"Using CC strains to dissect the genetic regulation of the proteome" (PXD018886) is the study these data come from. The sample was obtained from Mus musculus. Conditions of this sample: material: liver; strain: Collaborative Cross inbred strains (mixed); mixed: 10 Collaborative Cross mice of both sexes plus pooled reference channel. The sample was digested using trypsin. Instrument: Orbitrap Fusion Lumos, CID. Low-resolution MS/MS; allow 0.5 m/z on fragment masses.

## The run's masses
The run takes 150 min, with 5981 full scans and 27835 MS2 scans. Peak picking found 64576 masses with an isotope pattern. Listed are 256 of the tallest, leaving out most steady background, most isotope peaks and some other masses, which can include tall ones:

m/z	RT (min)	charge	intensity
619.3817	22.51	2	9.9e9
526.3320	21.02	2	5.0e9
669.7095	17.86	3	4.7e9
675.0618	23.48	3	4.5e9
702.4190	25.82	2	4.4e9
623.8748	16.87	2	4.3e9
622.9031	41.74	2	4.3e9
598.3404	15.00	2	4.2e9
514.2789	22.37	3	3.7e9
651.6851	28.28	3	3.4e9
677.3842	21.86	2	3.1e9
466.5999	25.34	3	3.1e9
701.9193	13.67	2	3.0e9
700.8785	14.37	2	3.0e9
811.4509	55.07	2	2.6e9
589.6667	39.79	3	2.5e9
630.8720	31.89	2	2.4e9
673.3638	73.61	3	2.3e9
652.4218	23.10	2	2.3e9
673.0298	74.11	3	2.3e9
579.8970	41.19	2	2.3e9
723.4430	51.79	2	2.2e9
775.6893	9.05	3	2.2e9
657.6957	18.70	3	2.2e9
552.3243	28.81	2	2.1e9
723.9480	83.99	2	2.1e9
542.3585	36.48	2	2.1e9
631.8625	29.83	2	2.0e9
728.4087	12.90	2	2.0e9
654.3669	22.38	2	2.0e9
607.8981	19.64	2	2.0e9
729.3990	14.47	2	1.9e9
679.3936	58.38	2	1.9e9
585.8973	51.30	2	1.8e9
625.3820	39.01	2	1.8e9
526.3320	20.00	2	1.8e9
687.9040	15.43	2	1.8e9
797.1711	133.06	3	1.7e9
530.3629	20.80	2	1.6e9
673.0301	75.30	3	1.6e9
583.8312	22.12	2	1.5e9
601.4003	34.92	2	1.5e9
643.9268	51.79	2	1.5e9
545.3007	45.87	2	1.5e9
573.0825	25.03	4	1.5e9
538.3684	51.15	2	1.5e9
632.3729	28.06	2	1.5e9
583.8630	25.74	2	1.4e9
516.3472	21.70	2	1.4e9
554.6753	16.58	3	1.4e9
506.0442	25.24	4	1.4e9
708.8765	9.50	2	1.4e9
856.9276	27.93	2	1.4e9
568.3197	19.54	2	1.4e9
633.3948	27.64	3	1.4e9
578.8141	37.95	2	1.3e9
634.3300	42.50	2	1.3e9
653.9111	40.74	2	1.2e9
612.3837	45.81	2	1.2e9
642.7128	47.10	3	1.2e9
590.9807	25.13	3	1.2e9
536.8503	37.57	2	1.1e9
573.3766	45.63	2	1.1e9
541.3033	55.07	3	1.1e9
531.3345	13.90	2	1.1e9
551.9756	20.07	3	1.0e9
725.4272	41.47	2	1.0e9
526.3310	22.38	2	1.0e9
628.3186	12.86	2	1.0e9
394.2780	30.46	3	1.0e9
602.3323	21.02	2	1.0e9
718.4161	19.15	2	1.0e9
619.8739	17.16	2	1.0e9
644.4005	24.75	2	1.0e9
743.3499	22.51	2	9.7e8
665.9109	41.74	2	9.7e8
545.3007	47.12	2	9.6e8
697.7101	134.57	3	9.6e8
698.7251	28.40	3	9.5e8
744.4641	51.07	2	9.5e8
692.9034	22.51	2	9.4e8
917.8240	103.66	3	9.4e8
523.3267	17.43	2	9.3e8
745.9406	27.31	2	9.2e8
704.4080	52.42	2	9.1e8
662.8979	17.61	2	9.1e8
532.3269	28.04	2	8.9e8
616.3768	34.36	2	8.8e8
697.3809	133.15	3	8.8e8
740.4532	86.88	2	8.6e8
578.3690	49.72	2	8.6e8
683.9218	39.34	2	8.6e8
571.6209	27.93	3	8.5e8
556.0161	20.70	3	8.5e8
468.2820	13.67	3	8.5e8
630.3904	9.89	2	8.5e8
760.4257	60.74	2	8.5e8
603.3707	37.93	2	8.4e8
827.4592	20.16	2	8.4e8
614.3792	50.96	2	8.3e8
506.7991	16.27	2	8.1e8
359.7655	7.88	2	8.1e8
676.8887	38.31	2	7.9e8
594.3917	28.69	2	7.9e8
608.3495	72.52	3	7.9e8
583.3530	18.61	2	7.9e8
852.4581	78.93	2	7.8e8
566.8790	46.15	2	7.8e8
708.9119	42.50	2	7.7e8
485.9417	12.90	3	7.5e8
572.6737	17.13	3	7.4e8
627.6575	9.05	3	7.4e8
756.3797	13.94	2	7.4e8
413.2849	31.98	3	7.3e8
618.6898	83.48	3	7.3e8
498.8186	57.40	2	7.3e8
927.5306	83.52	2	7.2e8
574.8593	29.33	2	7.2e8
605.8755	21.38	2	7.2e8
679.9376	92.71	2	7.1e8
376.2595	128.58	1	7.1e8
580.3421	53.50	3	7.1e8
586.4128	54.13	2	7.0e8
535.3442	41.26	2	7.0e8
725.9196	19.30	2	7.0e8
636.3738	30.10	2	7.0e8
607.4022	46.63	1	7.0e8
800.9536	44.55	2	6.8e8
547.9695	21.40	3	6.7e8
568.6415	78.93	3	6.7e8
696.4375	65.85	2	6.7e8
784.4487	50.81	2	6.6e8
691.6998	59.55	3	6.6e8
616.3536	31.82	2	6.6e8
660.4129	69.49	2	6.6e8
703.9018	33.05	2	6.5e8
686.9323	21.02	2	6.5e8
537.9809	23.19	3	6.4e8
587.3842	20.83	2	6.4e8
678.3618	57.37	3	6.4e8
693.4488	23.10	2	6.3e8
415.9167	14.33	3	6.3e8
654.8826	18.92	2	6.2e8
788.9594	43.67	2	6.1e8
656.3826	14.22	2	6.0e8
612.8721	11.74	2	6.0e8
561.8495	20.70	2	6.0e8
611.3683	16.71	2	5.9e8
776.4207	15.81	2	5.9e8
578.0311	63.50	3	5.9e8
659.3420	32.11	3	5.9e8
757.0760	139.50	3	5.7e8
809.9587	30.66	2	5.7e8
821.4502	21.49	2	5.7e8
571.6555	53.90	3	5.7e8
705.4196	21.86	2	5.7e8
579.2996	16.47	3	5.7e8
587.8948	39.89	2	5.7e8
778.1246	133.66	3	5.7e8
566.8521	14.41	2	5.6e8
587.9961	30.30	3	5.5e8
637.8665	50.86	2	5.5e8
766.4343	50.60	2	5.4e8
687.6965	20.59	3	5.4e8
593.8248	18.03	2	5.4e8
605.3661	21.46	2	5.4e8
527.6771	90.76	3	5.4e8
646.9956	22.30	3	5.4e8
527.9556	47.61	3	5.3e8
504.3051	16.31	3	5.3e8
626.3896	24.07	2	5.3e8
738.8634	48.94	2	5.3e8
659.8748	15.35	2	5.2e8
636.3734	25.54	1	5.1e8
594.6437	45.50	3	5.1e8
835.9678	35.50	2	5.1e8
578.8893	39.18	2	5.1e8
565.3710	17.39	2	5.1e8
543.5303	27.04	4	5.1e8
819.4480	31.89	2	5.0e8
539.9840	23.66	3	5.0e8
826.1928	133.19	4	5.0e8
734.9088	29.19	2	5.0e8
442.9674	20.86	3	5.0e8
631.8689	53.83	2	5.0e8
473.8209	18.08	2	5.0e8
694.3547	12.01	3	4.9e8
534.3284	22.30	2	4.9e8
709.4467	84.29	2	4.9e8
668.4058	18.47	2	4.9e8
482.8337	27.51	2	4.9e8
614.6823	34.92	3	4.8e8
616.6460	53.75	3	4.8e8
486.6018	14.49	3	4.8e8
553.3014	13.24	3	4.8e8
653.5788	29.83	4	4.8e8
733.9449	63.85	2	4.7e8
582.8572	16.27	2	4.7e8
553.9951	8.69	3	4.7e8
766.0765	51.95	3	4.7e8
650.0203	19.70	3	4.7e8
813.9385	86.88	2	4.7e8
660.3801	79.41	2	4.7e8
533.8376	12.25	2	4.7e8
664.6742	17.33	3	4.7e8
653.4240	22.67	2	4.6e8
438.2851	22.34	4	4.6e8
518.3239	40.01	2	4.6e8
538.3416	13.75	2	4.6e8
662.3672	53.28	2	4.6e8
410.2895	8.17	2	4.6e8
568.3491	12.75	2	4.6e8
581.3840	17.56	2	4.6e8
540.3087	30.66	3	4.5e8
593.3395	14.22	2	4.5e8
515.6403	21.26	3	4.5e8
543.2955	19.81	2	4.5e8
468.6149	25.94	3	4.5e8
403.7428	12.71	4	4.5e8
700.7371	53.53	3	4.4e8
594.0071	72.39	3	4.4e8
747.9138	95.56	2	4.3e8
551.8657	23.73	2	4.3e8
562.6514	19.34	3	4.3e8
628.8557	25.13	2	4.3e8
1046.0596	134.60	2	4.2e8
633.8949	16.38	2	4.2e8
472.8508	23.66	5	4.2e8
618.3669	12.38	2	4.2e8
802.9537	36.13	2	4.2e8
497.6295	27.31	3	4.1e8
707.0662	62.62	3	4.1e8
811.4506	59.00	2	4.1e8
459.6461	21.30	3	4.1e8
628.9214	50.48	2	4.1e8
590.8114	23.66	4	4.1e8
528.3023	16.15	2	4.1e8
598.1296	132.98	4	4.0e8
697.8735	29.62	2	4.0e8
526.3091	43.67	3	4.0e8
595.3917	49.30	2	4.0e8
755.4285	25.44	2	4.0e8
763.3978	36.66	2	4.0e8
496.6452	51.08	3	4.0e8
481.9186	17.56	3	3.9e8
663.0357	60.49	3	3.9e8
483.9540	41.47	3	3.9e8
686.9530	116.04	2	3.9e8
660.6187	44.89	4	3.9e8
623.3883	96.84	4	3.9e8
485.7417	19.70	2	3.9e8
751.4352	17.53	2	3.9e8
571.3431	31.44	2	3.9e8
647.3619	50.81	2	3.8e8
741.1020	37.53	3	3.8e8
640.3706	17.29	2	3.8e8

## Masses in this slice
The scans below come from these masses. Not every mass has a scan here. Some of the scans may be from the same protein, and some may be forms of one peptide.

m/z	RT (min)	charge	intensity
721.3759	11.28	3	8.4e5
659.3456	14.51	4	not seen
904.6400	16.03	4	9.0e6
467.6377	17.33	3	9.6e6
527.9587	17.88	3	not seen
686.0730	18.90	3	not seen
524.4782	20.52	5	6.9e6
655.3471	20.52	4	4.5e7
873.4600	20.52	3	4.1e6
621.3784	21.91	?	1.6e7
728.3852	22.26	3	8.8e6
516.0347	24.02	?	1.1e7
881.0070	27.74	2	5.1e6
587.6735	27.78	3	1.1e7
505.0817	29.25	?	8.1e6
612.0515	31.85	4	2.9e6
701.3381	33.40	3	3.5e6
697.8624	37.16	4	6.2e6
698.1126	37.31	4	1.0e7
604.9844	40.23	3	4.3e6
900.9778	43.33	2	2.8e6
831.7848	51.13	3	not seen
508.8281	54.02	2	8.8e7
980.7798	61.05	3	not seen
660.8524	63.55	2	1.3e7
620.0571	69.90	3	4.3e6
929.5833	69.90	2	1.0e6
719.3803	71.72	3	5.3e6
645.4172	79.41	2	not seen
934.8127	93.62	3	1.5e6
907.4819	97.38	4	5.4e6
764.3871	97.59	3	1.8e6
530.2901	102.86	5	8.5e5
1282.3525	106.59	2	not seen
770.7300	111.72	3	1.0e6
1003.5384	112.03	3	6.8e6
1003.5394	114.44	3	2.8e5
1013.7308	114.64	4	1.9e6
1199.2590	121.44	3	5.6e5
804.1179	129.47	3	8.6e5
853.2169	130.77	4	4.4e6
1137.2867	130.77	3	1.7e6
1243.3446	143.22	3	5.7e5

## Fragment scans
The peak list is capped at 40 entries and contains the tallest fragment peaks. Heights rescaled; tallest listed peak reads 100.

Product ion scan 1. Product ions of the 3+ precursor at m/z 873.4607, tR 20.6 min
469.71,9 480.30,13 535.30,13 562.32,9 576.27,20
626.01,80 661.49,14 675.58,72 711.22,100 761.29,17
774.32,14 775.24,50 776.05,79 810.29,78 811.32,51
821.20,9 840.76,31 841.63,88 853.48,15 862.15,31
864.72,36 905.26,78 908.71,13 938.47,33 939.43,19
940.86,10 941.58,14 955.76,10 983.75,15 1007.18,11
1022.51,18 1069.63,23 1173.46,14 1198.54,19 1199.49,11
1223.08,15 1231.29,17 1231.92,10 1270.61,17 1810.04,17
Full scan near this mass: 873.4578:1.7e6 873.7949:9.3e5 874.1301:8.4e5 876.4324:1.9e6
Putative peptide: (tmt)-IK(tmt)EEYEVAEMGAPHGSASVR (prob. 99%)
Fragment matches: 576.27 = y6 | 810.29 = y8 | 938.47 = y10 | 469.71 = y10²⁺ | 1069.63 = y11 | 535.30 = y11²⁺ | 1198.54 = y12 | 480.30 = b4²⁺ | 626.01 = b6²⁺ | 675.58 = b7²⁺ | 711.22 = b8²⁺ | 775.24 = b9²⁺ | 840.76 = b10²⁺ | 905.26 = b12²⁺ | 1022.51 = b14²⁺ | 1173.46 = b18²⁺ | 1223.08 = b19²⁺ | 941.58 = b4-NH3 | 811.32 = y8+i | 939.43 = y10+i | 1199.49 = y12+i

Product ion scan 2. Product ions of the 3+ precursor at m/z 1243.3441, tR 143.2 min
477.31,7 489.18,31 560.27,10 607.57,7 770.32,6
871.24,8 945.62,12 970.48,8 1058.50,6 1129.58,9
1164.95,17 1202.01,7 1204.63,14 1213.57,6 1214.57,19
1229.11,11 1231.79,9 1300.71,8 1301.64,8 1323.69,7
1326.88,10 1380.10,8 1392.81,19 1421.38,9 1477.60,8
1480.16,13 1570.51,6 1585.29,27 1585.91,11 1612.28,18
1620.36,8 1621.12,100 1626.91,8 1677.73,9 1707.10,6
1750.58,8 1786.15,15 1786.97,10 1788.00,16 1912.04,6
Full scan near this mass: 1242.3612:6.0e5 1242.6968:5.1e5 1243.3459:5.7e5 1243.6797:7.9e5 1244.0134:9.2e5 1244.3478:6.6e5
Putative peptide: unidentified

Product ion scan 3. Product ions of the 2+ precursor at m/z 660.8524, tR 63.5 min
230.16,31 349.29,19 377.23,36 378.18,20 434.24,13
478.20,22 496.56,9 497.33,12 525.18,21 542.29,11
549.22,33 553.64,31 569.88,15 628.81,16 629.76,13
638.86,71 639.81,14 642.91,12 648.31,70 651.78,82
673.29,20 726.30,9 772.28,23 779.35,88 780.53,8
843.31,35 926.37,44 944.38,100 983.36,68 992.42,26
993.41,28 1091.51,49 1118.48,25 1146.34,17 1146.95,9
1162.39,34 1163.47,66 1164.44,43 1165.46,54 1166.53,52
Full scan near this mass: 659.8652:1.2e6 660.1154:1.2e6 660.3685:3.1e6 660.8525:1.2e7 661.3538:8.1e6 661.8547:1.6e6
Putative peptide: (tmt)-FTAVMFGYR (prob. 99%)
Fragment matches: 542.29 = y4 | 673.29 = y5 | 772.28 = y6 | 843.31 = y7 | 944.38 = y8 | 377.23 = b1 | 478.20 = b2 | 549.22 = b3 | 648.31 = b4 | 779.35 = b5 | 926.37 = b6 | 983.36 = b7 | 525.18 = y4-NH3 | 349.29 = a1 | 1118.48 = a8 | 651.78 = parent-H2O²⁺ | 780.53 = b5+i

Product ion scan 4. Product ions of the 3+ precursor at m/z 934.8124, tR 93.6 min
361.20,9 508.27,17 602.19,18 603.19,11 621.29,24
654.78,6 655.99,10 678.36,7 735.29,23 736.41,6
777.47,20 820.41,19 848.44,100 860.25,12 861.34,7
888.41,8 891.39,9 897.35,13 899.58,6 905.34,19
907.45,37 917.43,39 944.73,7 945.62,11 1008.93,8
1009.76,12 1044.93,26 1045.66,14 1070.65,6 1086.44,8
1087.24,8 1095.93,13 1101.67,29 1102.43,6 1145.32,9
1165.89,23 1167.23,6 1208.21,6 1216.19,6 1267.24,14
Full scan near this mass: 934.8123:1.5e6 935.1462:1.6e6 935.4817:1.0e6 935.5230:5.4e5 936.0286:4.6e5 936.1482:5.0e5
Putative peptide: (tmt)-LLSTLAEESSEQQELEALSQDPR (prob. 60%)
Fragment matches: 602.19 = y5 | 1086.44 = b8 | 888.41 = b14²⁺ | 944.73 = b15²⁺ | 1008.93 = b16²⁺ | 1044.93 = b17²⁺ | 897.35 = y8-H2O

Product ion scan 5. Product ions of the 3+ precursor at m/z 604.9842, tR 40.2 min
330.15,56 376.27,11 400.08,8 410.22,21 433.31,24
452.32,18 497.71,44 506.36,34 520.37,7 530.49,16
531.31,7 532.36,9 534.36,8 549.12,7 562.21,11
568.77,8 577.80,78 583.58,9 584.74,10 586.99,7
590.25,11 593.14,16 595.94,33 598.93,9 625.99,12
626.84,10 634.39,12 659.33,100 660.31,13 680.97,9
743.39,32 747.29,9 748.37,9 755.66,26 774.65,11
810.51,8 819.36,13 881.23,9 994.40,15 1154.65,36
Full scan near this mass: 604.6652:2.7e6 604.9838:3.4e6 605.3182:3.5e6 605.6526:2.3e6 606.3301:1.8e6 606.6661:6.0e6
Putative peptide: (tmt)-VASFSC(cam)LC(cam)PEGK(tmt) (prob. 99%)
Fragment matches: 376.27 = y1 | 433.31 = y2 | 562.21 = y3 | 659.33 = y4 | 330.15 = y4²⁺ | 819.36 = y5 | 410.22 = y5²⁺ | 590.25 = y8²⁺ | 400.08 = b2 | 634.39 = b4 | 994.40 = b7 | 497.71 = b7²⁺ | 1154.65 = b8 | 577.80 = b8²⁺ | 568.77 = b8-H2O²⁺ | 598.93 = parent-H2O³⁺ | 660.31 = y4+i

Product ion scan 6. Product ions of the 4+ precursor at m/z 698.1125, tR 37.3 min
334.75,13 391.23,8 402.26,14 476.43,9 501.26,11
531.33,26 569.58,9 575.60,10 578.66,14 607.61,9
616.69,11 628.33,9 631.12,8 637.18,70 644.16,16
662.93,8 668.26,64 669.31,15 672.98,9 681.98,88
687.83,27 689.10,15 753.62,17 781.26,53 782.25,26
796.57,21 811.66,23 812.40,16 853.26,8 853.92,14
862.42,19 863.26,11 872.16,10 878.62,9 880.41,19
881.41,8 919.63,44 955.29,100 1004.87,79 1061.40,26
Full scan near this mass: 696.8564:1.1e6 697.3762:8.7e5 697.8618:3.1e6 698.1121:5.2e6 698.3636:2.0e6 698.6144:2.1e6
Putative peptide: (tmt)-QVSLSDRESMPYTNAVIHEVQR as its M+1 isotope (prob. 98%)
Fragment matches: 402.26 = y3 | 531.33 = y4 | 668.26 = y5 | 334.75 = y5²⁺ | 781.26 = y6 | 391.23 = y6²⁺ | 880.41 = y7 | 644.16 = y16³⁺ | 681.98 = b10²⁺ | 812.40 = b12²⁺ | 919.63 = b14²⁺ | 955.29 = b15²⁺ | 1004.87 = b16²⁺ | 1061.40 = b17²⁺ | 753.62 = b18³⁺ | 796.57 = b19³⁺ | 872.16 = b21³⁺ | 476.43 = y8²⁺ or y12³⁺ | 862.42 = b13²⁺ or y7-H2O | 669.31 = y5+i | 782.25 = y6+i | 881.41 = y7+i

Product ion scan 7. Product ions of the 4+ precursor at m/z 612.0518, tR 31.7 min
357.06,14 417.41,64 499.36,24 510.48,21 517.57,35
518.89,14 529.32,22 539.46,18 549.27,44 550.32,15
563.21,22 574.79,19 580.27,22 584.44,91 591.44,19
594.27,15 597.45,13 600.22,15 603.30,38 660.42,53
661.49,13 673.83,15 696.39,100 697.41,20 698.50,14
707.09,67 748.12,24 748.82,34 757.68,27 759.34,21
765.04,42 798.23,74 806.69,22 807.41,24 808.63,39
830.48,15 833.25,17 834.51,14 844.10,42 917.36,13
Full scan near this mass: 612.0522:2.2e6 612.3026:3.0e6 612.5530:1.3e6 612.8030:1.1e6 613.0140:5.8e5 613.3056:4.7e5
Putative peptide: (tmt)-AEVMVASHNEDTVHFTLC(cam)R (prob. 99%)
Fragment matches: 549.27 = y4 | 696.39 = y5 | 417.41 = y6²⁺ | 574.79 = y9²⁺ | 765.04 = y12²⁺ | 510.48 = y12³⁺ | 808.63 = y13²⁺ | 539.46 = y13³⁺ | 844.10 = y14²⁺ | 563.21 = y14³⁺ | 529.32 = b3 | 660.42 = b4 | 759.34 = b5 | 830.48 = b6 | 917.36 = b7 | 707.09 = b11²⁺ | 757.68 = b12²⁺ or b18³⁺ | 550.32 = y4+i | 661.49 = b4+i | 697.41 = y5+i

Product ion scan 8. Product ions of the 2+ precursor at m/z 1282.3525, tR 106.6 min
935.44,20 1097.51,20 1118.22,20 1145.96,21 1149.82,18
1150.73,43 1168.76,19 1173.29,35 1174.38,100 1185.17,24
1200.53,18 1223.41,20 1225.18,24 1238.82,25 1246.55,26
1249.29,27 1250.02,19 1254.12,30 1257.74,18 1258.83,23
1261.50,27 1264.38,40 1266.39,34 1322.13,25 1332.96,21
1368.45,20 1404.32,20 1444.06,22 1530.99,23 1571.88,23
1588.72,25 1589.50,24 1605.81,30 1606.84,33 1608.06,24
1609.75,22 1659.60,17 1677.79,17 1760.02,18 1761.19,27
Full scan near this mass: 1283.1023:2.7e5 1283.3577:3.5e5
Putative peptide: not identified

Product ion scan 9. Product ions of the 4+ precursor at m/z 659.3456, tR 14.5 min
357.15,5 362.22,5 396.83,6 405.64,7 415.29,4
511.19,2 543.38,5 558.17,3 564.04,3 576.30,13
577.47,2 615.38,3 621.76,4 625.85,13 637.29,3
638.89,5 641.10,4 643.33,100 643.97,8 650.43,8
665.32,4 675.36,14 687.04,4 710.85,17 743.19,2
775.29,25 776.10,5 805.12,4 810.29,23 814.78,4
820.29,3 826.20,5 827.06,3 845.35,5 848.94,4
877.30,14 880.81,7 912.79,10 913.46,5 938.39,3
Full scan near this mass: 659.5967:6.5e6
Compared with scan 1, the neutral mass is about 15.99 Da heavier. Shared peaks include that scan's b6²⁺, b7²⁺, b8²⁺, b9²⁺, y6, y8 and y10. Moved by the same mass, divided by the ion's charge: that scan's b10²⁺ to 848.94, b12²⁺ to 912.79, y11²⁺ to 543.38.
Putative peptide: (tmt)-IK(tmt)EEYEVAEM(ox)GAPHGSASVR (prob. 99%)
Fragment matches: 576.30 = y6 | 810.29 = y8 | 938.39 = y10 | 543.38 = y11²⁺ | 643.33 = y13²⁺ | 625.85 = b6²⁺ | 675.36 = b7²⁺ | 710.85 = b8²⁺ | 775.29 = b9²⁺ | 848.94 = b10²⁺ | 877.30 = b11²⁺ | 912.79 = b12²⁺ | 577.47 = y6+i

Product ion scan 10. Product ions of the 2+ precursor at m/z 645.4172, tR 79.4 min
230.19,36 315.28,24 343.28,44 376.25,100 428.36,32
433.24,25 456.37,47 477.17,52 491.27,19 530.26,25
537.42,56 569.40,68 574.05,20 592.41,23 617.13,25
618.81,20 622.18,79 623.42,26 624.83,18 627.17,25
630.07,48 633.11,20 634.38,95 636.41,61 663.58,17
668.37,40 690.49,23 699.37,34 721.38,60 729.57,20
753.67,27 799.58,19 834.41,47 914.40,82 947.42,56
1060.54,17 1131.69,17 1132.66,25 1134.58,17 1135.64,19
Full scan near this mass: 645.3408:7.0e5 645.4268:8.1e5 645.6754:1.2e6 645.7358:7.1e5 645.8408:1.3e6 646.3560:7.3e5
Putative peptide: (tmt)-LLLVMDK(tmt) (prob. 99%)
Fragment matches: 376.25 = y1 | 491.27 = y2 | 622.18 = y3 | 721.38 = y4 | 834.41 = y5 | 947.42 = y6 | 343.28 = b1 | 456.37 = b2 | 569.40 = b3 | 668.37 = b4 | 799.58 = b5 | 914.40 = b6 | 315.28 = a1 | 428.36 = a2 | 636.41 = parent-H2O²⁺

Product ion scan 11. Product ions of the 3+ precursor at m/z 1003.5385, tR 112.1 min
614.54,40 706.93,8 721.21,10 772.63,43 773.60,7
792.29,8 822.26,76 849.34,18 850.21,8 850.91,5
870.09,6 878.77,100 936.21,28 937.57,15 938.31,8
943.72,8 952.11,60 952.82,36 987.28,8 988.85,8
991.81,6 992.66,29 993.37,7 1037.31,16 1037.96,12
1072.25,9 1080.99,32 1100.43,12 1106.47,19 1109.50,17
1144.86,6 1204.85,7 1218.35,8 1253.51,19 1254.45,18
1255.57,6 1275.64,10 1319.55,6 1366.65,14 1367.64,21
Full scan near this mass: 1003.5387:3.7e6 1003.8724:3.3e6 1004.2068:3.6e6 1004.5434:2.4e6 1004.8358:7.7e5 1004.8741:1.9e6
Putative peptide: (tmt)-LRGETVQVDTTNVLFVASGAFNGLDR (prob. 90%)
Fragment matches: 721.21 = y6 | 792.29 = y7 | 849.34 = y8 | 1106.47 = y11 | 1253.51 = y12 | 1366.65 = y13 | 614.54 = b9²⁺ | 772.63 = b12²⁺ | 822.26 = b13²⁺ | 878.77 = b14²⁺ | 952.11 = b15²⁺ | 1037.31 = b17²⁺ | 1080.99 = b18²⁺ | 1109.50 = b19²⁺ | 1275.64 = b22²⁺ | 992.66 = b16-H2O²⁺ | 1100.43 = b19-H2O²⁺ or b19-NH3²⁺ | 850.21 = y8+i | 1254.45 = y12+i

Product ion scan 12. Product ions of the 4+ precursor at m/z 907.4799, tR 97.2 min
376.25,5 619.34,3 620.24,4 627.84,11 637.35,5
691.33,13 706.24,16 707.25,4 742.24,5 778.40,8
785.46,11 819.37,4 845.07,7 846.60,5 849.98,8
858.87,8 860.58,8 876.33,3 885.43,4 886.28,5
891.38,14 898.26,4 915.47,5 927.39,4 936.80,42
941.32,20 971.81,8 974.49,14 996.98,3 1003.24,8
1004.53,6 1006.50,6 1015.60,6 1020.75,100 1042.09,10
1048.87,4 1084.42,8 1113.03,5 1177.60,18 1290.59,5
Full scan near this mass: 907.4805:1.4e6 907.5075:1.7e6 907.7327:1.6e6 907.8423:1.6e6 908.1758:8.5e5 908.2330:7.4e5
Putative peptide: (tmt)-WIN(deam)AGHEEDELK(tmt)PFVEPELDISDQK(tmt) (prob. 50%); (tmt)-WINAGHEEDELK(tmt)PFVEPELDISDQK(tmt) as its M+1 isotope (prob. 25%)
Fragment matches under the best match: 376.25 = y1 | 619.34 = y3 | 819.37 = y5 | 637.35 = y9²⁺ | 941.32 = b12²⁺ | 1113.03 = b15²⁺ | 1177.60 = b16²⁺ | 785.46 = b16³⁺ | 1290.59 = b18²⁺ | 936.80 = b20³⁺ | 974.49 = b21³⁺ | 1042.09 = b23³⁺ | 891.38 = b6-H2O | 1020.75 = b7-H2O | 706.24 = y4 or b10²⁺

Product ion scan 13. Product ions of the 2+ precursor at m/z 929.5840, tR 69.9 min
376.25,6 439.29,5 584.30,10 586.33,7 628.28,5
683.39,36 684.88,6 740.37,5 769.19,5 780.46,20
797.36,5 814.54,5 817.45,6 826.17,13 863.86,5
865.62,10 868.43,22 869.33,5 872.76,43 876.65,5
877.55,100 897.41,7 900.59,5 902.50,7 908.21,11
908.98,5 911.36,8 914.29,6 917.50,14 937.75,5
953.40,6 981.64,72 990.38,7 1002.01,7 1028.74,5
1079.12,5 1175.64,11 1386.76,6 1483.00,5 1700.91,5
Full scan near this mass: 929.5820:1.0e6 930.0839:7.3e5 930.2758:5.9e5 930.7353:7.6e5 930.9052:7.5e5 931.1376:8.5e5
Putative peptide: (tmt)-SGPIVGGALPPPPIK(tmt) (prob. 99%)
Fragment matches: 376.25 = y1 | 586.33 = y3 | 780.46 = y5 | 877.55 = y6 | 584.30 = b4 | 740.37 = b6 | 797.36 = b7 | 868.43 = b8 | 981.64 = b9 | 1483.00 = b14 | 683.39 = y4 or b5 | 1175.64 = y10 or b11 | 869.33 = b8+i

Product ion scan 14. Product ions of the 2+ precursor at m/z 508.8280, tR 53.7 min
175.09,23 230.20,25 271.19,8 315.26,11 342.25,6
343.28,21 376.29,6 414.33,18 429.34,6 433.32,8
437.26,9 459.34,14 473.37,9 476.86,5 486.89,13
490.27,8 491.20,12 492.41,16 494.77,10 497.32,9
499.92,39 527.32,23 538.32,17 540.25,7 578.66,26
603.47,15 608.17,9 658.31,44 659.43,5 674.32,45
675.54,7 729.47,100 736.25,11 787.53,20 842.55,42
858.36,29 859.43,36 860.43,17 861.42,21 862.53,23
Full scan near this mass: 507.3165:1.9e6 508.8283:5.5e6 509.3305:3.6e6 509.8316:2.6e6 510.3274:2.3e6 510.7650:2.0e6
Putative peptide: (tmt)-LALMALR (prob. 98%)
Fragment matches: 175.09 = y1 | 490.27 = y4 | 603.47 = y5 | 674.32 = y6 | 343.28 = b1 | 414.33 = b2 | 527.32 = b3 | 658.31 = b4 | 729.47 = b5 | 842.55 = b6 | 271.19 = y2-NH3 | 342.25 = y3-NH3 | 315.26 = a1 | 499.92 = parent-H2O²⁺ | 659.43 = b4+i

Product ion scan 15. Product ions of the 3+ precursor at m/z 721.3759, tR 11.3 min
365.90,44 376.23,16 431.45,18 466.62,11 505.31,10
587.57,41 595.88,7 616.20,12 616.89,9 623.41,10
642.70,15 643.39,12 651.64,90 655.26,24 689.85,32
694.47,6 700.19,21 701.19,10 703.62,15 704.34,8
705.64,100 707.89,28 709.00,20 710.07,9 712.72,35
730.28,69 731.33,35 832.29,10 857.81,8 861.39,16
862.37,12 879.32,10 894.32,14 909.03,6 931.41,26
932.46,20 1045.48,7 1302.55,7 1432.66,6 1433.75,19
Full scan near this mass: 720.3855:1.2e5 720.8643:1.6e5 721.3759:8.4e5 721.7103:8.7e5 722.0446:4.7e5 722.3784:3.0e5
Putative peptide: (tmt)-SMQQQVNQQMPQEK(tmt) (prob. 99%)
Fragment matches: 376.23 = y1 | 505.31 = y2 | 730.28 = y4 | 365.90 = y4²⁺ | 861.39 = y5 | 431.45 = y5²⁺ | 857.81 = y12²⁺ | 704.34 = b4 | 832.29 = b5 | 931.41 = b6 | 1045.48 = b7 | 587.57 = b8²⁺ | 651.64 = b9²⁺ | 1432.66 = b10 | 894.32 = b13²⁺ | 707.89 = b10-H2O²⁺ | 616.20 = y8²⁺ or y3-NH3 | 731.33 = y4+i

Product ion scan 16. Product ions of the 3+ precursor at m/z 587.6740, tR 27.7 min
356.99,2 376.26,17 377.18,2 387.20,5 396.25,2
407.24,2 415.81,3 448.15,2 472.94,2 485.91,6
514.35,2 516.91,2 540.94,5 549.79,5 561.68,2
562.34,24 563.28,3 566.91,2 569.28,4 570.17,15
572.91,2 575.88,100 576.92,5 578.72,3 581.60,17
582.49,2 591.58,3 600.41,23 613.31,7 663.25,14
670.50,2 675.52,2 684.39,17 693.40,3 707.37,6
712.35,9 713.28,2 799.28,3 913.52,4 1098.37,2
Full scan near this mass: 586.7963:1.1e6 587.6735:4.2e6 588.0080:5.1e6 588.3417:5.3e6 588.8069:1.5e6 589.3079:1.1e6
Putative peptide: (tmt)-NGLVVSNGQTWK(tmt) (prob. 99%)
Fragment matches: 376.26 = y1 | 562.34 = y2 | 663.25 = y3 | 613.31 = b4 | 712.35 = b5 | 799.28 = b6 | 913.52 = b7 | 485.91 = b8²⁺ | 549.79 = b9²⁺ | 600.41 = b10²⁺ | 693.40 = b11²⁺ | 540.94 = b9-H2O²⁺ | 684.39 = b11-H2O²⁺ or a5 | 581.60 = parent-H2O³⁺ | 377.18 = y1+i | 563.28 = y2+i | 713.28 = b5+i

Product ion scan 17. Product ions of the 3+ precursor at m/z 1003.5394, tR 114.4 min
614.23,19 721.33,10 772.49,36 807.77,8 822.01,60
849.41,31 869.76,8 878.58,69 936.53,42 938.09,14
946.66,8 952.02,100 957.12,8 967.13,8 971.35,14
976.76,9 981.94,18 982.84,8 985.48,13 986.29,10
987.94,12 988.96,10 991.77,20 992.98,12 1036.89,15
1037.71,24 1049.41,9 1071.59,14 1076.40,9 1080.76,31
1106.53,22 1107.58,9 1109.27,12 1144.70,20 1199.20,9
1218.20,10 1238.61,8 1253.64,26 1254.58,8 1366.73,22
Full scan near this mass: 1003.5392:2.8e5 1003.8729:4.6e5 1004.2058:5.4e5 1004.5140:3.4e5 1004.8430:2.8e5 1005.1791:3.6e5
The same precursor as scan 11, but 2 min later. Shared peaks include that scan's b15²⁺, b18²⁺, b19²⁺, y6, y8, y11, y12 and y13.
Putative peptide: (tmt)-LRGETVQVDTTNVLFVASGAFNGLDR (prob. 90%)
Fragment matches: 721.33 = y6 | 849.41 = y8 | 936.53 = y9 | 1106.53 = y11 | 1253.64 = y12 | 1366.73 = y13 | 772.49 = b12²⁺ | 822.01 = b13²⁺ | 878.58 = b14²⁺ | 952.02 = b15²⁺ | 1080.76 = b18²⁺ | 1109.27 = b19²⁺ | 1144.70 = b20²⁺ | 1071.59 = b18-H2O²⁺ | 1218.20 = b21²⁺ or y23-H2O²⁺ | 1107.58 = y11+i | 1254.58 = y12+i

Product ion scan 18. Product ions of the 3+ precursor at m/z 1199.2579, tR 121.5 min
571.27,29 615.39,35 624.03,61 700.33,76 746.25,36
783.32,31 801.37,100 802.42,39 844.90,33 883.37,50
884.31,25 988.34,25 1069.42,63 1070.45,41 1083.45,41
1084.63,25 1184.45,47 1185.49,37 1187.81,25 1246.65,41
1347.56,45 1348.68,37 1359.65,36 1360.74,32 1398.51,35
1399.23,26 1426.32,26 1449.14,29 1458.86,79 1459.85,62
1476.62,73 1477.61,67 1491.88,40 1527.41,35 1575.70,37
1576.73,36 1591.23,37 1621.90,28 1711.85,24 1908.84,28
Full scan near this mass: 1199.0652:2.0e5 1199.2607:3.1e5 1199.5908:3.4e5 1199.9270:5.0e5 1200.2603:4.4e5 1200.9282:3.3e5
Putative peptide: (tmt)-DLLETPGQYLVYNGDLVEYDADHMAQLQR (prob. 99%)
Fragment matches: 615.39 = y5 | 746.25 = y6 | 883.37 = y7 | 1069.42 = y9 | 1184.45 = y10 | 1347.56 = y11 | 1476.62 = y12 | 1575.70 = y13 | 844.90 = y14²⁺ | 988.34 = y17²⁺ | 1398.51 = y24²⁺ | 1449.14 = y25²⁺ | 571.27 = b3 | 700.33 = b4 | 801.37 = b5 | 1083.45 = b8 | 1246.65 = b9 | 1359.65 = b10 | 1458.86 = b11 | 1621.90 = b12 | 1591.23 = b26²⁺ | 802.42 = b5+i | 884.31 = y7+i | 1070.45 = y9+i | 1084.63 = b8+i | 1185.49 = y10+i | 1348.68 = y11+i | 1360.74 = b10+i | 1459.85 = b11+i | 1477.61 = y12+i | 1576.73 = y13+i

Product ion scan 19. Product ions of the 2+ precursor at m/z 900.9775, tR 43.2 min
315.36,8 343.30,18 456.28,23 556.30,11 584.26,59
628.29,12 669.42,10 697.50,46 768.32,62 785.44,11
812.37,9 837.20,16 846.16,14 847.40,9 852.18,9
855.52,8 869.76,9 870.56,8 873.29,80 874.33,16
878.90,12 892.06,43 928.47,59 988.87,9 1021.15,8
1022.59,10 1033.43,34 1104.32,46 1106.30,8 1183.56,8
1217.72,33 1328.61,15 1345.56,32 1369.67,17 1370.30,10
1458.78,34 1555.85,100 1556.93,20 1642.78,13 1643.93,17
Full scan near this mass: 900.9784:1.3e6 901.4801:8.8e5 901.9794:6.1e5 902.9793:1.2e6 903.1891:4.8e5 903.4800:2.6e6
Putative peptide: (tmt)-LLQLAC(cam)PGTGEADAR (prob. 99%)
Fragment matches: 873.29 = y9 | 1033.43 = y10 | 1104.32 = y11 | 1217.72 = y12 | 1345.56 = y13 | 1458.78 = y14 | 343.30 = b1 | 456.28 = b2 | 584.26 = b3 | 697.50 = b4 | 768.32 = b5 | 928.47 = b6 | 1183.56 = b9 | 1369.67 = b11 | 1555.85 = b13 | 1328.61 = y13-NH3 | 315.36 = a1 | 556.30 = a3 | 669.42 = a4 | 892.06 = parent-H2O²⁺ | 874.33 = y9+i | 1556.93 = b13+i

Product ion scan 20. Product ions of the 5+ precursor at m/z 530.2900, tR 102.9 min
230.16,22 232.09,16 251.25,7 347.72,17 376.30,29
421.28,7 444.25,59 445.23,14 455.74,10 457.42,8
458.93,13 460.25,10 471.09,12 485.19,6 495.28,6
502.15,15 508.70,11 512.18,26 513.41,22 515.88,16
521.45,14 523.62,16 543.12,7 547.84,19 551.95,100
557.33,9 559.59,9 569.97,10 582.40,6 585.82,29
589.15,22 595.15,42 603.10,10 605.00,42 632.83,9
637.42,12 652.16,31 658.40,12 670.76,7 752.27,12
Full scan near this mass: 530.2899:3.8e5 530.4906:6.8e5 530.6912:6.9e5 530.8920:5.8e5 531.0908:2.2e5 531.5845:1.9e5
Putative peptide: (tmt)-VDLHFIALVHVDGHLYELDGR (prob. 99%)
Fragment matches: 232.09 = y2 | 460.25 = y4 | 589.15 = y5 | 752.27 = y6 | 637.42 = y11²⁺ | 471.09 = y12³⁺ | 603.10 = y16³⁺ | 652.16 = y17³⁺ | 444.25 = b2 | 557.33 = b3 | 347.72 = b4²⁺ | 421.28 = b5²⁺ | 569.97 = b8²⁺ | 595.15 = b14³⁺ | 632.83 = b15³⁺ | 445.23 = b2+i

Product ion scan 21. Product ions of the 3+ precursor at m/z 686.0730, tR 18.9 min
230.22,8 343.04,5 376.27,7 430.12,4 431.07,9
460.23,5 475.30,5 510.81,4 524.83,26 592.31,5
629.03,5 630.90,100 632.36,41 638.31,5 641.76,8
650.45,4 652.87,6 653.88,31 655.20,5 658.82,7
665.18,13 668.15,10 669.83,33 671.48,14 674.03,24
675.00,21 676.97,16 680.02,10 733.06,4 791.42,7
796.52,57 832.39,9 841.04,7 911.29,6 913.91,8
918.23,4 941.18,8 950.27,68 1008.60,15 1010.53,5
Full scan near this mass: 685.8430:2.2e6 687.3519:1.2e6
Putative peptide: unassigned

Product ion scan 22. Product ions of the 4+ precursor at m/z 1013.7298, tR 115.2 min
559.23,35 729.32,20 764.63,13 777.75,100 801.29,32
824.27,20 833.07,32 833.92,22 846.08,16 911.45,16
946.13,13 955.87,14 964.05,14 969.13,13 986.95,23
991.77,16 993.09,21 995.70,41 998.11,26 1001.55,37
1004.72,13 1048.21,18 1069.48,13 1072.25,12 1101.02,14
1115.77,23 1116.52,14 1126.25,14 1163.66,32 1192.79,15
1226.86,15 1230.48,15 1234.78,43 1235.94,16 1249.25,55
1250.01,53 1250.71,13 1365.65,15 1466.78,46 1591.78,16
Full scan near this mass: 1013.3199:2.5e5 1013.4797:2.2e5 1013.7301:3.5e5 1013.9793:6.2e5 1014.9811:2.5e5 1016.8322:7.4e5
Putative peptide: (tmt)-C(cam)VDSSAAFLQGLWQHYHPGLPPPDVSDMEC(cam)GPPR as its M+2 isotope (prob. 55%)
Fragment matches: 1048.21 = y9 | 777.75 = y14²⁺ | 1365.65 = b11 | 1115.77 = b17²⁺ | 1192.79 = b19²⁺ | 1249.25 = b20²⁺ | 1001.55 = b25³⁺ | 833.07 = b20³⁺ or b13²⁺

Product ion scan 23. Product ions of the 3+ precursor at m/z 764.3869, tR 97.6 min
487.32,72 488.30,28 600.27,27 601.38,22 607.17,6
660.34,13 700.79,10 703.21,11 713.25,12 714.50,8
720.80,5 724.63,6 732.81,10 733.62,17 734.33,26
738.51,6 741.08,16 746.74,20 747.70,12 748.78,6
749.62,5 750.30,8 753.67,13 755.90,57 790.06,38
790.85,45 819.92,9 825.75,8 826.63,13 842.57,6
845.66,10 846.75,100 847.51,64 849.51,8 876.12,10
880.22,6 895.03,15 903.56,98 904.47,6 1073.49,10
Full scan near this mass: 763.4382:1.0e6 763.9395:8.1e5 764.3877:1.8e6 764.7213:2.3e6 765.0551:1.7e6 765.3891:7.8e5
Putative peptide: (tmt)-ILEC(cam)DDETMELILPSGAR (prob. 60%)
Fragment matches: 487.32 = y5 | 600.27 = y6 | 713.25 = y7 | 826.63 = y8 | 733.62 = b10²⁺ | 790.06 = b11²⁺ | 846.75 = b12²⁺ | 488.30 = y5+i

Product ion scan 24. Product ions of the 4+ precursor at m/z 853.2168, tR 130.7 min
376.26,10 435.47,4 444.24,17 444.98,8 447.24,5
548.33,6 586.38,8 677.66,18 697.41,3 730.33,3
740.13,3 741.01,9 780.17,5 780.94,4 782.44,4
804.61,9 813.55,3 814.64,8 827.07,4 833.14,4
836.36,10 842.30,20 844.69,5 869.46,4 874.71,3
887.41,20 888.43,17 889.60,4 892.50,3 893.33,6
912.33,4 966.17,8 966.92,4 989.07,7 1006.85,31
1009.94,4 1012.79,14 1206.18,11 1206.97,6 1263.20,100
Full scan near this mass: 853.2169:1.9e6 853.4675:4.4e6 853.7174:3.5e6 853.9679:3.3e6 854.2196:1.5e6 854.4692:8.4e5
Putative peptide: (tmt)-SVGIPVLC(cam)LNATDDVFSPSHAIPIETAK(tmt) (prob. 90%)
Fragment matches: 376.26 = y1 | 447.24 = y2 | 548.33 = y3 | 887.41 = y6 | 444.24 = y6²⁺ | 586.38 = b4 | 782.44 = b6 | 892.50 = b15²⁺ | 966.17 = b16²⁺ | 869.46 = y6-H2O

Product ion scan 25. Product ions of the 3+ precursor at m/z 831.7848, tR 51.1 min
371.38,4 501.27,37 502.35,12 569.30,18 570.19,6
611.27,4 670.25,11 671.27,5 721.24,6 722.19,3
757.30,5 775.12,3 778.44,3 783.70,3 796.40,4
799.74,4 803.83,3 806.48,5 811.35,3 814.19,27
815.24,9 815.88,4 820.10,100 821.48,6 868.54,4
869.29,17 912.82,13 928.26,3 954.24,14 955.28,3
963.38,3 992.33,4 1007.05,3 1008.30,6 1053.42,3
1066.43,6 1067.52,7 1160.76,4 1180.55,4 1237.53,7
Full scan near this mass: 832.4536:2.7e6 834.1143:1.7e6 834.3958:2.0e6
Putative peptide: (tmt)-SALPPPSLQTSEELGSTPTPVR (prob. 90%)
Fragment matches: 569.30 = y5 | 670.25 = y6 | 757.30 = y7 | 814.19 = y8 | 501.27 = b3 | 992.33 = b8 | 869.29 = b15²⁺ | 912.82 = b16²⁺ | 796.40 = y8-H2O | 954.24 = b17-H2O²⁺ | 502.35 = b3+i | 570.19 = y5+i | 671.27 = y6+i | 815.24 = y8+i

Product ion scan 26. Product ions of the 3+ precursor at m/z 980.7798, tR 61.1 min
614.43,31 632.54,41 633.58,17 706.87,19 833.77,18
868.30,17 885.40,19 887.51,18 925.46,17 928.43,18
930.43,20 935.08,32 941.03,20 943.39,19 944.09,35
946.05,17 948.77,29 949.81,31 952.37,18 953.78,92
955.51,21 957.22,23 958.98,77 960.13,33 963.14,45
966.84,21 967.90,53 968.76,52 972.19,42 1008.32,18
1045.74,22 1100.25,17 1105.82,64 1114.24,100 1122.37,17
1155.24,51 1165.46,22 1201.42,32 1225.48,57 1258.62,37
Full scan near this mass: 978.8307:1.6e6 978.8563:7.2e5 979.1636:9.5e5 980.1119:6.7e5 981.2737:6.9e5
Putative peptide: none found

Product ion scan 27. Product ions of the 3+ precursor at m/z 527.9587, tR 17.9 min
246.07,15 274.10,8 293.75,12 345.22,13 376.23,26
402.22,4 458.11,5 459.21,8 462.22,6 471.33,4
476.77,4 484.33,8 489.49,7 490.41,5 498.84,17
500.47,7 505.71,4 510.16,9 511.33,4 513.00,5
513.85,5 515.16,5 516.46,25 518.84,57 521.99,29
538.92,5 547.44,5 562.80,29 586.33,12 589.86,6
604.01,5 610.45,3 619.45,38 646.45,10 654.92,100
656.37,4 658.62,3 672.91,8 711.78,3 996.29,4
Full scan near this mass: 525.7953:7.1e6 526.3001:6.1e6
Putative peptide: C(cam)LALATHDNPLK(tmt) (prob. 99%)
Fragment matches: 376.23 = y1 | 586.33 = y3 | 293.75 = y3²⁺ | 476.77 = y6²⁺ | 562.80 = y8²⁺ | 619.45 = y9²⁺ | 654.92 = y10²⁺ | 274.10 = b2 | 345.22 = b3 | 458.11 = b4 | 996.29 = b9 | 498.84 = b9²⁺ | 547.44 = b10²⁺ | 604.01 = b11²⁺ | 471.33 = y2-H2O | 246.07 = a2 | 521.99 = parent-H2O³⁺

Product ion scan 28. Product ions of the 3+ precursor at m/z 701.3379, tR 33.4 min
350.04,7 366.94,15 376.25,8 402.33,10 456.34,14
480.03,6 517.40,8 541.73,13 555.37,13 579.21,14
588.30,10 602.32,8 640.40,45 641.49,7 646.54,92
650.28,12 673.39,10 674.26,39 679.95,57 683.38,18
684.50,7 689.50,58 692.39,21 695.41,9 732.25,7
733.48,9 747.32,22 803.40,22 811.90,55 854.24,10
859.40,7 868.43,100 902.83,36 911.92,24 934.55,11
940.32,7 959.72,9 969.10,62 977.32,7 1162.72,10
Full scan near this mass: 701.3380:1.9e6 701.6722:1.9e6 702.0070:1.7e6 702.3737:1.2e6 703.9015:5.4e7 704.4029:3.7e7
Putative peptide: (tmt)-QFVQAMVEHGHELSNM(ox) (prob. 99%)
Fragment matches: 480.03 = y4 | 940.32 = y8 | 732.25 = b4 | 934.55 = b6 | 517.40 = b7²⁺ | 1162.72 = b8 | 747.32 = b11²⁺ | 811.90 = b12²⁺ | 541.73 = b12³⁺ | 868.43 = b13²⁺ | 911.92 = b14²⁺ | 969.10 = b15²⁺ | 646.54 = b15³⁺ | 350.04 = y3-NH3 | 859.40 = b13-H2O²⁺ | 366.94 = y3 or b4²⁺ | 402.33 = y7²⁺ or b5²⁺ | 650.28 = y11²⁺ or b9²⁺ | 803.40 = y7 or b5 | 695.41 = parent-H2O³⁺

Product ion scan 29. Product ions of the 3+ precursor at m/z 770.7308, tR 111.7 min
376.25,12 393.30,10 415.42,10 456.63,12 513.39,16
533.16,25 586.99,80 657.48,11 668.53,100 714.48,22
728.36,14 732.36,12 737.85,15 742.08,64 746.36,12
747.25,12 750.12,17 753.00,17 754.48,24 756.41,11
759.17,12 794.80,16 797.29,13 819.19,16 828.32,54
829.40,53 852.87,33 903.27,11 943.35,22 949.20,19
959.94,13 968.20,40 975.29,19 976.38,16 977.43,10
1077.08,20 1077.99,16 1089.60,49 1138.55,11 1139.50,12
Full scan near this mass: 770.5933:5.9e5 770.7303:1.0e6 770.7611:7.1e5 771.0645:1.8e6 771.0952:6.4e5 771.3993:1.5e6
Putative peptide: (tmt)-WHFETLEYFPSELGGLR (prob. 90%)
Fragment matches: 828.32 = y8 | 975.29 = y9 | 1138.55 = y10 | 586.99 = b7²⁺ | 668.53 = b8²⁺ | 742.08 = b9²⁺

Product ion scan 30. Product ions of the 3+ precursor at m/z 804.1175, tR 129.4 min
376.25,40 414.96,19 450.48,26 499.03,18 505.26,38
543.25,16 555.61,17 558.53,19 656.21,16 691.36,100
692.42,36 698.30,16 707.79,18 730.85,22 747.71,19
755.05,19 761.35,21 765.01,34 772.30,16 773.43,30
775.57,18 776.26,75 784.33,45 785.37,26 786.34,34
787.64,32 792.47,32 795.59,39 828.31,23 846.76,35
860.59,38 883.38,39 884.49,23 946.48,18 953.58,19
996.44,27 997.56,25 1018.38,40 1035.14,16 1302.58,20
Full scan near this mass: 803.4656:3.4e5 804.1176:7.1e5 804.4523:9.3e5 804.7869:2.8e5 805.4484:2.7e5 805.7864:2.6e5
Putative peptide: (tmt)-LAELQVLLADTDAHWEK(tmt) (prob. 99%)
Fragment matches: 376.25 = y1 | 505.26 = y2 | 691.36 = y3 | 828.31 = y4 | 707.79 = y10²⁺ | 543.25 = b3 | 656.21 = b4 | 784.33 = b5 | 883.38 = b6 | 996.44 = b7 | 555.61 = b8²⁺ | 860.59 = b14²⁺ | 953.58 = b15²⁺ | 1018.38 = b16²⁺ | 692.42 = y3+i | 785.37 = b5+i | 884.49 = b6+i

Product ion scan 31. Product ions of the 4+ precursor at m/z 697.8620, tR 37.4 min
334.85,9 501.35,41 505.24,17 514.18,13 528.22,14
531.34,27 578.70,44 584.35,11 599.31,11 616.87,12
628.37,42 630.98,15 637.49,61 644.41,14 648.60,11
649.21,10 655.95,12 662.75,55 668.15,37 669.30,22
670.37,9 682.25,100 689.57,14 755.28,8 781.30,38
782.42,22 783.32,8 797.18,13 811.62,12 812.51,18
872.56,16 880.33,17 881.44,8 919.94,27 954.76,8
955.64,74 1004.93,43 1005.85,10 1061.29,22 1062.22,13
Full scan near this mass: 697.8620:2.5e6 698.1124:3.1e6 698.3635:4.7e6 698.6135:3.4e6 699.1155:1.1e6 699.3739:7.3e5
Putative peptide: (tmt)-QVSLSDRESMPYTNAVIHEVQR (prob. 90%)
Fragment matches: 531.34 = y4 | 668.15 = y5 | 334.85 = y5²⁺ | 781.30 = y6 | 880.33 = y7 | 919.94 = b14²⁺ | 954.76 = b15²⁺ | 1004.93 = b16²⁺ | 1061.29 = b17²⁺ | 682.25 = y17³⁺ or b10²⁺ | 782.42 = y6+i | 881.44 = y7+i

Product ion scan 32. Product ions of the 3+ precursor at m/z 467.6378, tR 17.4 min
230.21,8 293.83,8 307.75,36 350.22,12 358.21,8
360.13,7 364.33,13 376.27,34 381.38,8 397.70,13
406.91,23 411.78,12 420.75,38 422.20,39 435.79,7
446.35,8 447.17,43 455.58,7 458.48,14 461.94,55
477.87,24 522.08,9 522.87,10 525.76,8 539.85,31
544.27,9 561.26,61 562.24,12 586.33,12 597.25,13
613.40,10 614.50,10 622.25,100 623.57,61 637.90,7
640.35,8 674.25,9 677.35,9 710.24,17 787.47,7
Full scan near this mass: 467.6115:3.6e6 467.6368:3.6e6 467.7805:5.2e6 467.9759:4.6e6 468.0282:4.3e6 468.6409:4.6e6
Putative peptide: (tmt)-RVELLNAK(tmt) (prob. 99%)
Fragment matches: 376.27 = y1 | 447.17 = y2 | 561.26 = y3 | 674.25 = y4 | 787.47 = y5 | 307.75 = b3²⁺ | 364.33 = b4²⁺ | 420.75 = b5²⁺ | 477.87 = b6²⁺ | 544.27 = y3-NH3 | 597.25 = b3-NH3 | 411.78 = b5-H2O²⁺ | 586.33 = a3 | 461.94 = parent-H2O³⁺ | 562.24 = y3+i

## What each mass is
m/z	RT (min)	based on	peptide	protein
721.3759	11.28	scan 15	(tmt)-SMQQQVNQQMPQEK(tmt)	Clpx
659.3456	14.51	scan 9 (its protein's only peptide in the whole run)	(tmt)-IK(tmt)EEYEVAEM(ox)GAPHGSASVR	Ifitm3 (rests on one peptide)
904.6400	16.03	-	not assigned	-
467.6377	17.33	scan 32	(tmt)-RVELLNAK(tmt)	Znf622
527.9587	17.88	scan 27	C(cam)LALATHDNPLK(tmt)	Atp2a2
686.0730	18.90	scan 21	not assigned	-
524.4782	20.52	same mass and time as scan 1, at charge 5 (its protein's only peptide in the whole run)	(tmt)-IK(tmt)EEYEVAEMGAPHGSASVR	Ifitm3 (rests on one peptide)
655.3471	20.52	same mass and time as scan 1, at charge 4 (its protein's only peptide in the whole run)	(tmt)-IK(tmt)EEYEVAEMGAPHGSASVR	Ifitm3 (rests on one peptide)
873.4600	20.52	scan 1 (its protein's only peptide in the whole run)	(tmt)-IK(tmt)EEYEVAEMGAPHGSASVR	Ifitm3 (rests on one peptide)
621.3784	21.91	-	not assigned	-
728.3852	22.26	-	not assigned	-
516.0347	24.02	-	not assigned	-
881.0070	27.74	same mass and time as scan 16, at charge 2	(tmt)-NGLVVSNGQTWK(tmt)	Cyp2j5
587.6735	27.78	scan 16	(tmt)-NGLVVSNGQTWK(tmt)	Cyp2j5
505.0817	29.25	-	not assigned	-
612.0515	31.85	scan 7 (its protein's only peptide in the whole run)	(tmt)-AEVMVASHNEDTVHFTLC(cam)R	Prodh (rests on one peptide)
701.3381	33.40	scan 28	(tmt)-QFVQAMVEHGHELSNM(ox)	Abhd3
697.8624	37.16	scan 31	(tmt)-QVSLSDRESMPYTNAVIHEVQR	Cyp2j5
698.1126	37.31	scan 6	(tmt)-QVSLSDRESMPYTNAVIHEVQR as its M+1 isotope	Cyp2j5
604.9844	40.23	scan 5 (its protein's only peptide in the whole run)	(tmt)-VASFSC(cam)LC(cam)PEGK(tmt)	Notch2 (rests on one peptide)
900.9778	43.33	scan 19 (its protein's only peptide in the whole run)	(tmt)-LLQLAC(cam)PGTGEADAR	Gltpd2 (rests on one peptide)
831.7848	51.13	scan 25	(tmt)-SALPPPSLQTSEELGSTPTPVR	Hbs1l
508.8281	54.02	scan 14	(tmt)-LALMALR	Cyp2j5
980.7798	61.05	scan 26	not assigned	-
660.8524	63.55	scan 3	(tmt)-FTAVMFGYR	Abhd3
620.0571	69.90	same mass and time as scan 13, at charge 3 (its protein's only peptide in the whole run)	(tmt)-SGPIVGGALPPPPIK(tmt)	Ythdf1 (rests on one peptide)
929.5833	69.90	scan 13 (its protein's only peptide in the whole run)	(tmt)-SGPIVGGALPPPPIK(tmt)	Ythdf1 (rests on one peptide)
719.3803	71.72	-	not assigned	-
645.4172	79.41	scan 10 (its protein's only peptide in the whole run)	(tmt)-LLLVMDK(tmt)	Hbp1 (rests on one peptide)
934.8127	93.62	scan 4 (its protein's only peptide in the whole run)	(tmt)-LLSTLAEESSEQQELEALSQDPR (uncertain)	Nos3, if the peptide is right (rests on one peptide)
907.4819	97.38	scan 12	(tmt)-WIN(deam)AGHEEDELK(tmt)PFVEPELDISDQK(tmt) (uncertain)	Mark3, if the peptide is right
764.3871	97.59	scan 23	(tmt)-ILEC(cam)DDETMELILPSGAR (uncertain)	Znf622, if the peptide is right
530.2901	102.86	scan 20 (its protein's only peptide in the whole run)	(tmt)-VDLHFIALVHVDGHLYELDGR	Uchl3 (rests on one peptide)
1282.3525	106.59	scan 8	not assigned	-
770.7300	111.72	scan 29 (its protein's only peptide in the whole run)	(tmt)-WHFETLEYFPSELGGLR	Mtrf1l (rests on one peptide)
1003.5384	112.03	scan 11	(tmt)-LRGETVQVDTTNVLFVASGAFNGLDR	Clpx
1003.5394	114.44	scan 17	(tmt)-LRGETVQVDTTNVLFVASGAFNGLDR	Clpx
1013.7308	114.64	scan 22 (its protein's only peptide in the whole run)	(tmt)-C(cam)VDSSAAFLQGLWQHYHPGLPPPDVSDMEC(cam)GPPR as its M+2 isotope (uncertain)	Minpp1, if the peptide is right (rests on one peptide)
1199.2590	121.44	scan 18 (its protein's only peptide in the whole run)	(tmt)-DLLETPGQYLVYNGDLVEYDADHMAQLQR	Exoc8 (rests on one peptide)
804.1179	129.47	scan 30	(tmt)-LAELQVLLADTDAHWEK(tmt)	Syne2
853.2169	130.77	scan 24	(tmt)-SVGIPVLC(cam)LNATDDVFSPSHAIPIETAK(tmt)	Abhd3
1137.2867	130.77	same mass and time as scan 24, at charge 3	(tmt)-SVGIPVLC(cam)LNATDDVFSPSHAIPIETAK(tmt)	Abhd3
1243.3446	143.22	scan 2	not assigned	-

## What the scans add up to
- Scans 3, 24 and 28: 3 peptides of Phospholipase ABHD3 (Abhd3, Q91ZH7). These scans cover residues 308-316, 333-360 and 396-411 of its 411 residues.
- Scans 6, 14, 16 and 31: 3 peptides of Cytochrome P450 2J5 (Cyp2j5, O54749). These scans cover residues 124-135, 140-146 and 349-370 of its 501 residues.
- Scans 11, 15 and 17: 2 peptides of ATP-dependent clpX-like chaperone, mitochondrial (Clpx, Q9JHS4). These scans cover residues 257-270 and 404-429 of its 634 residues.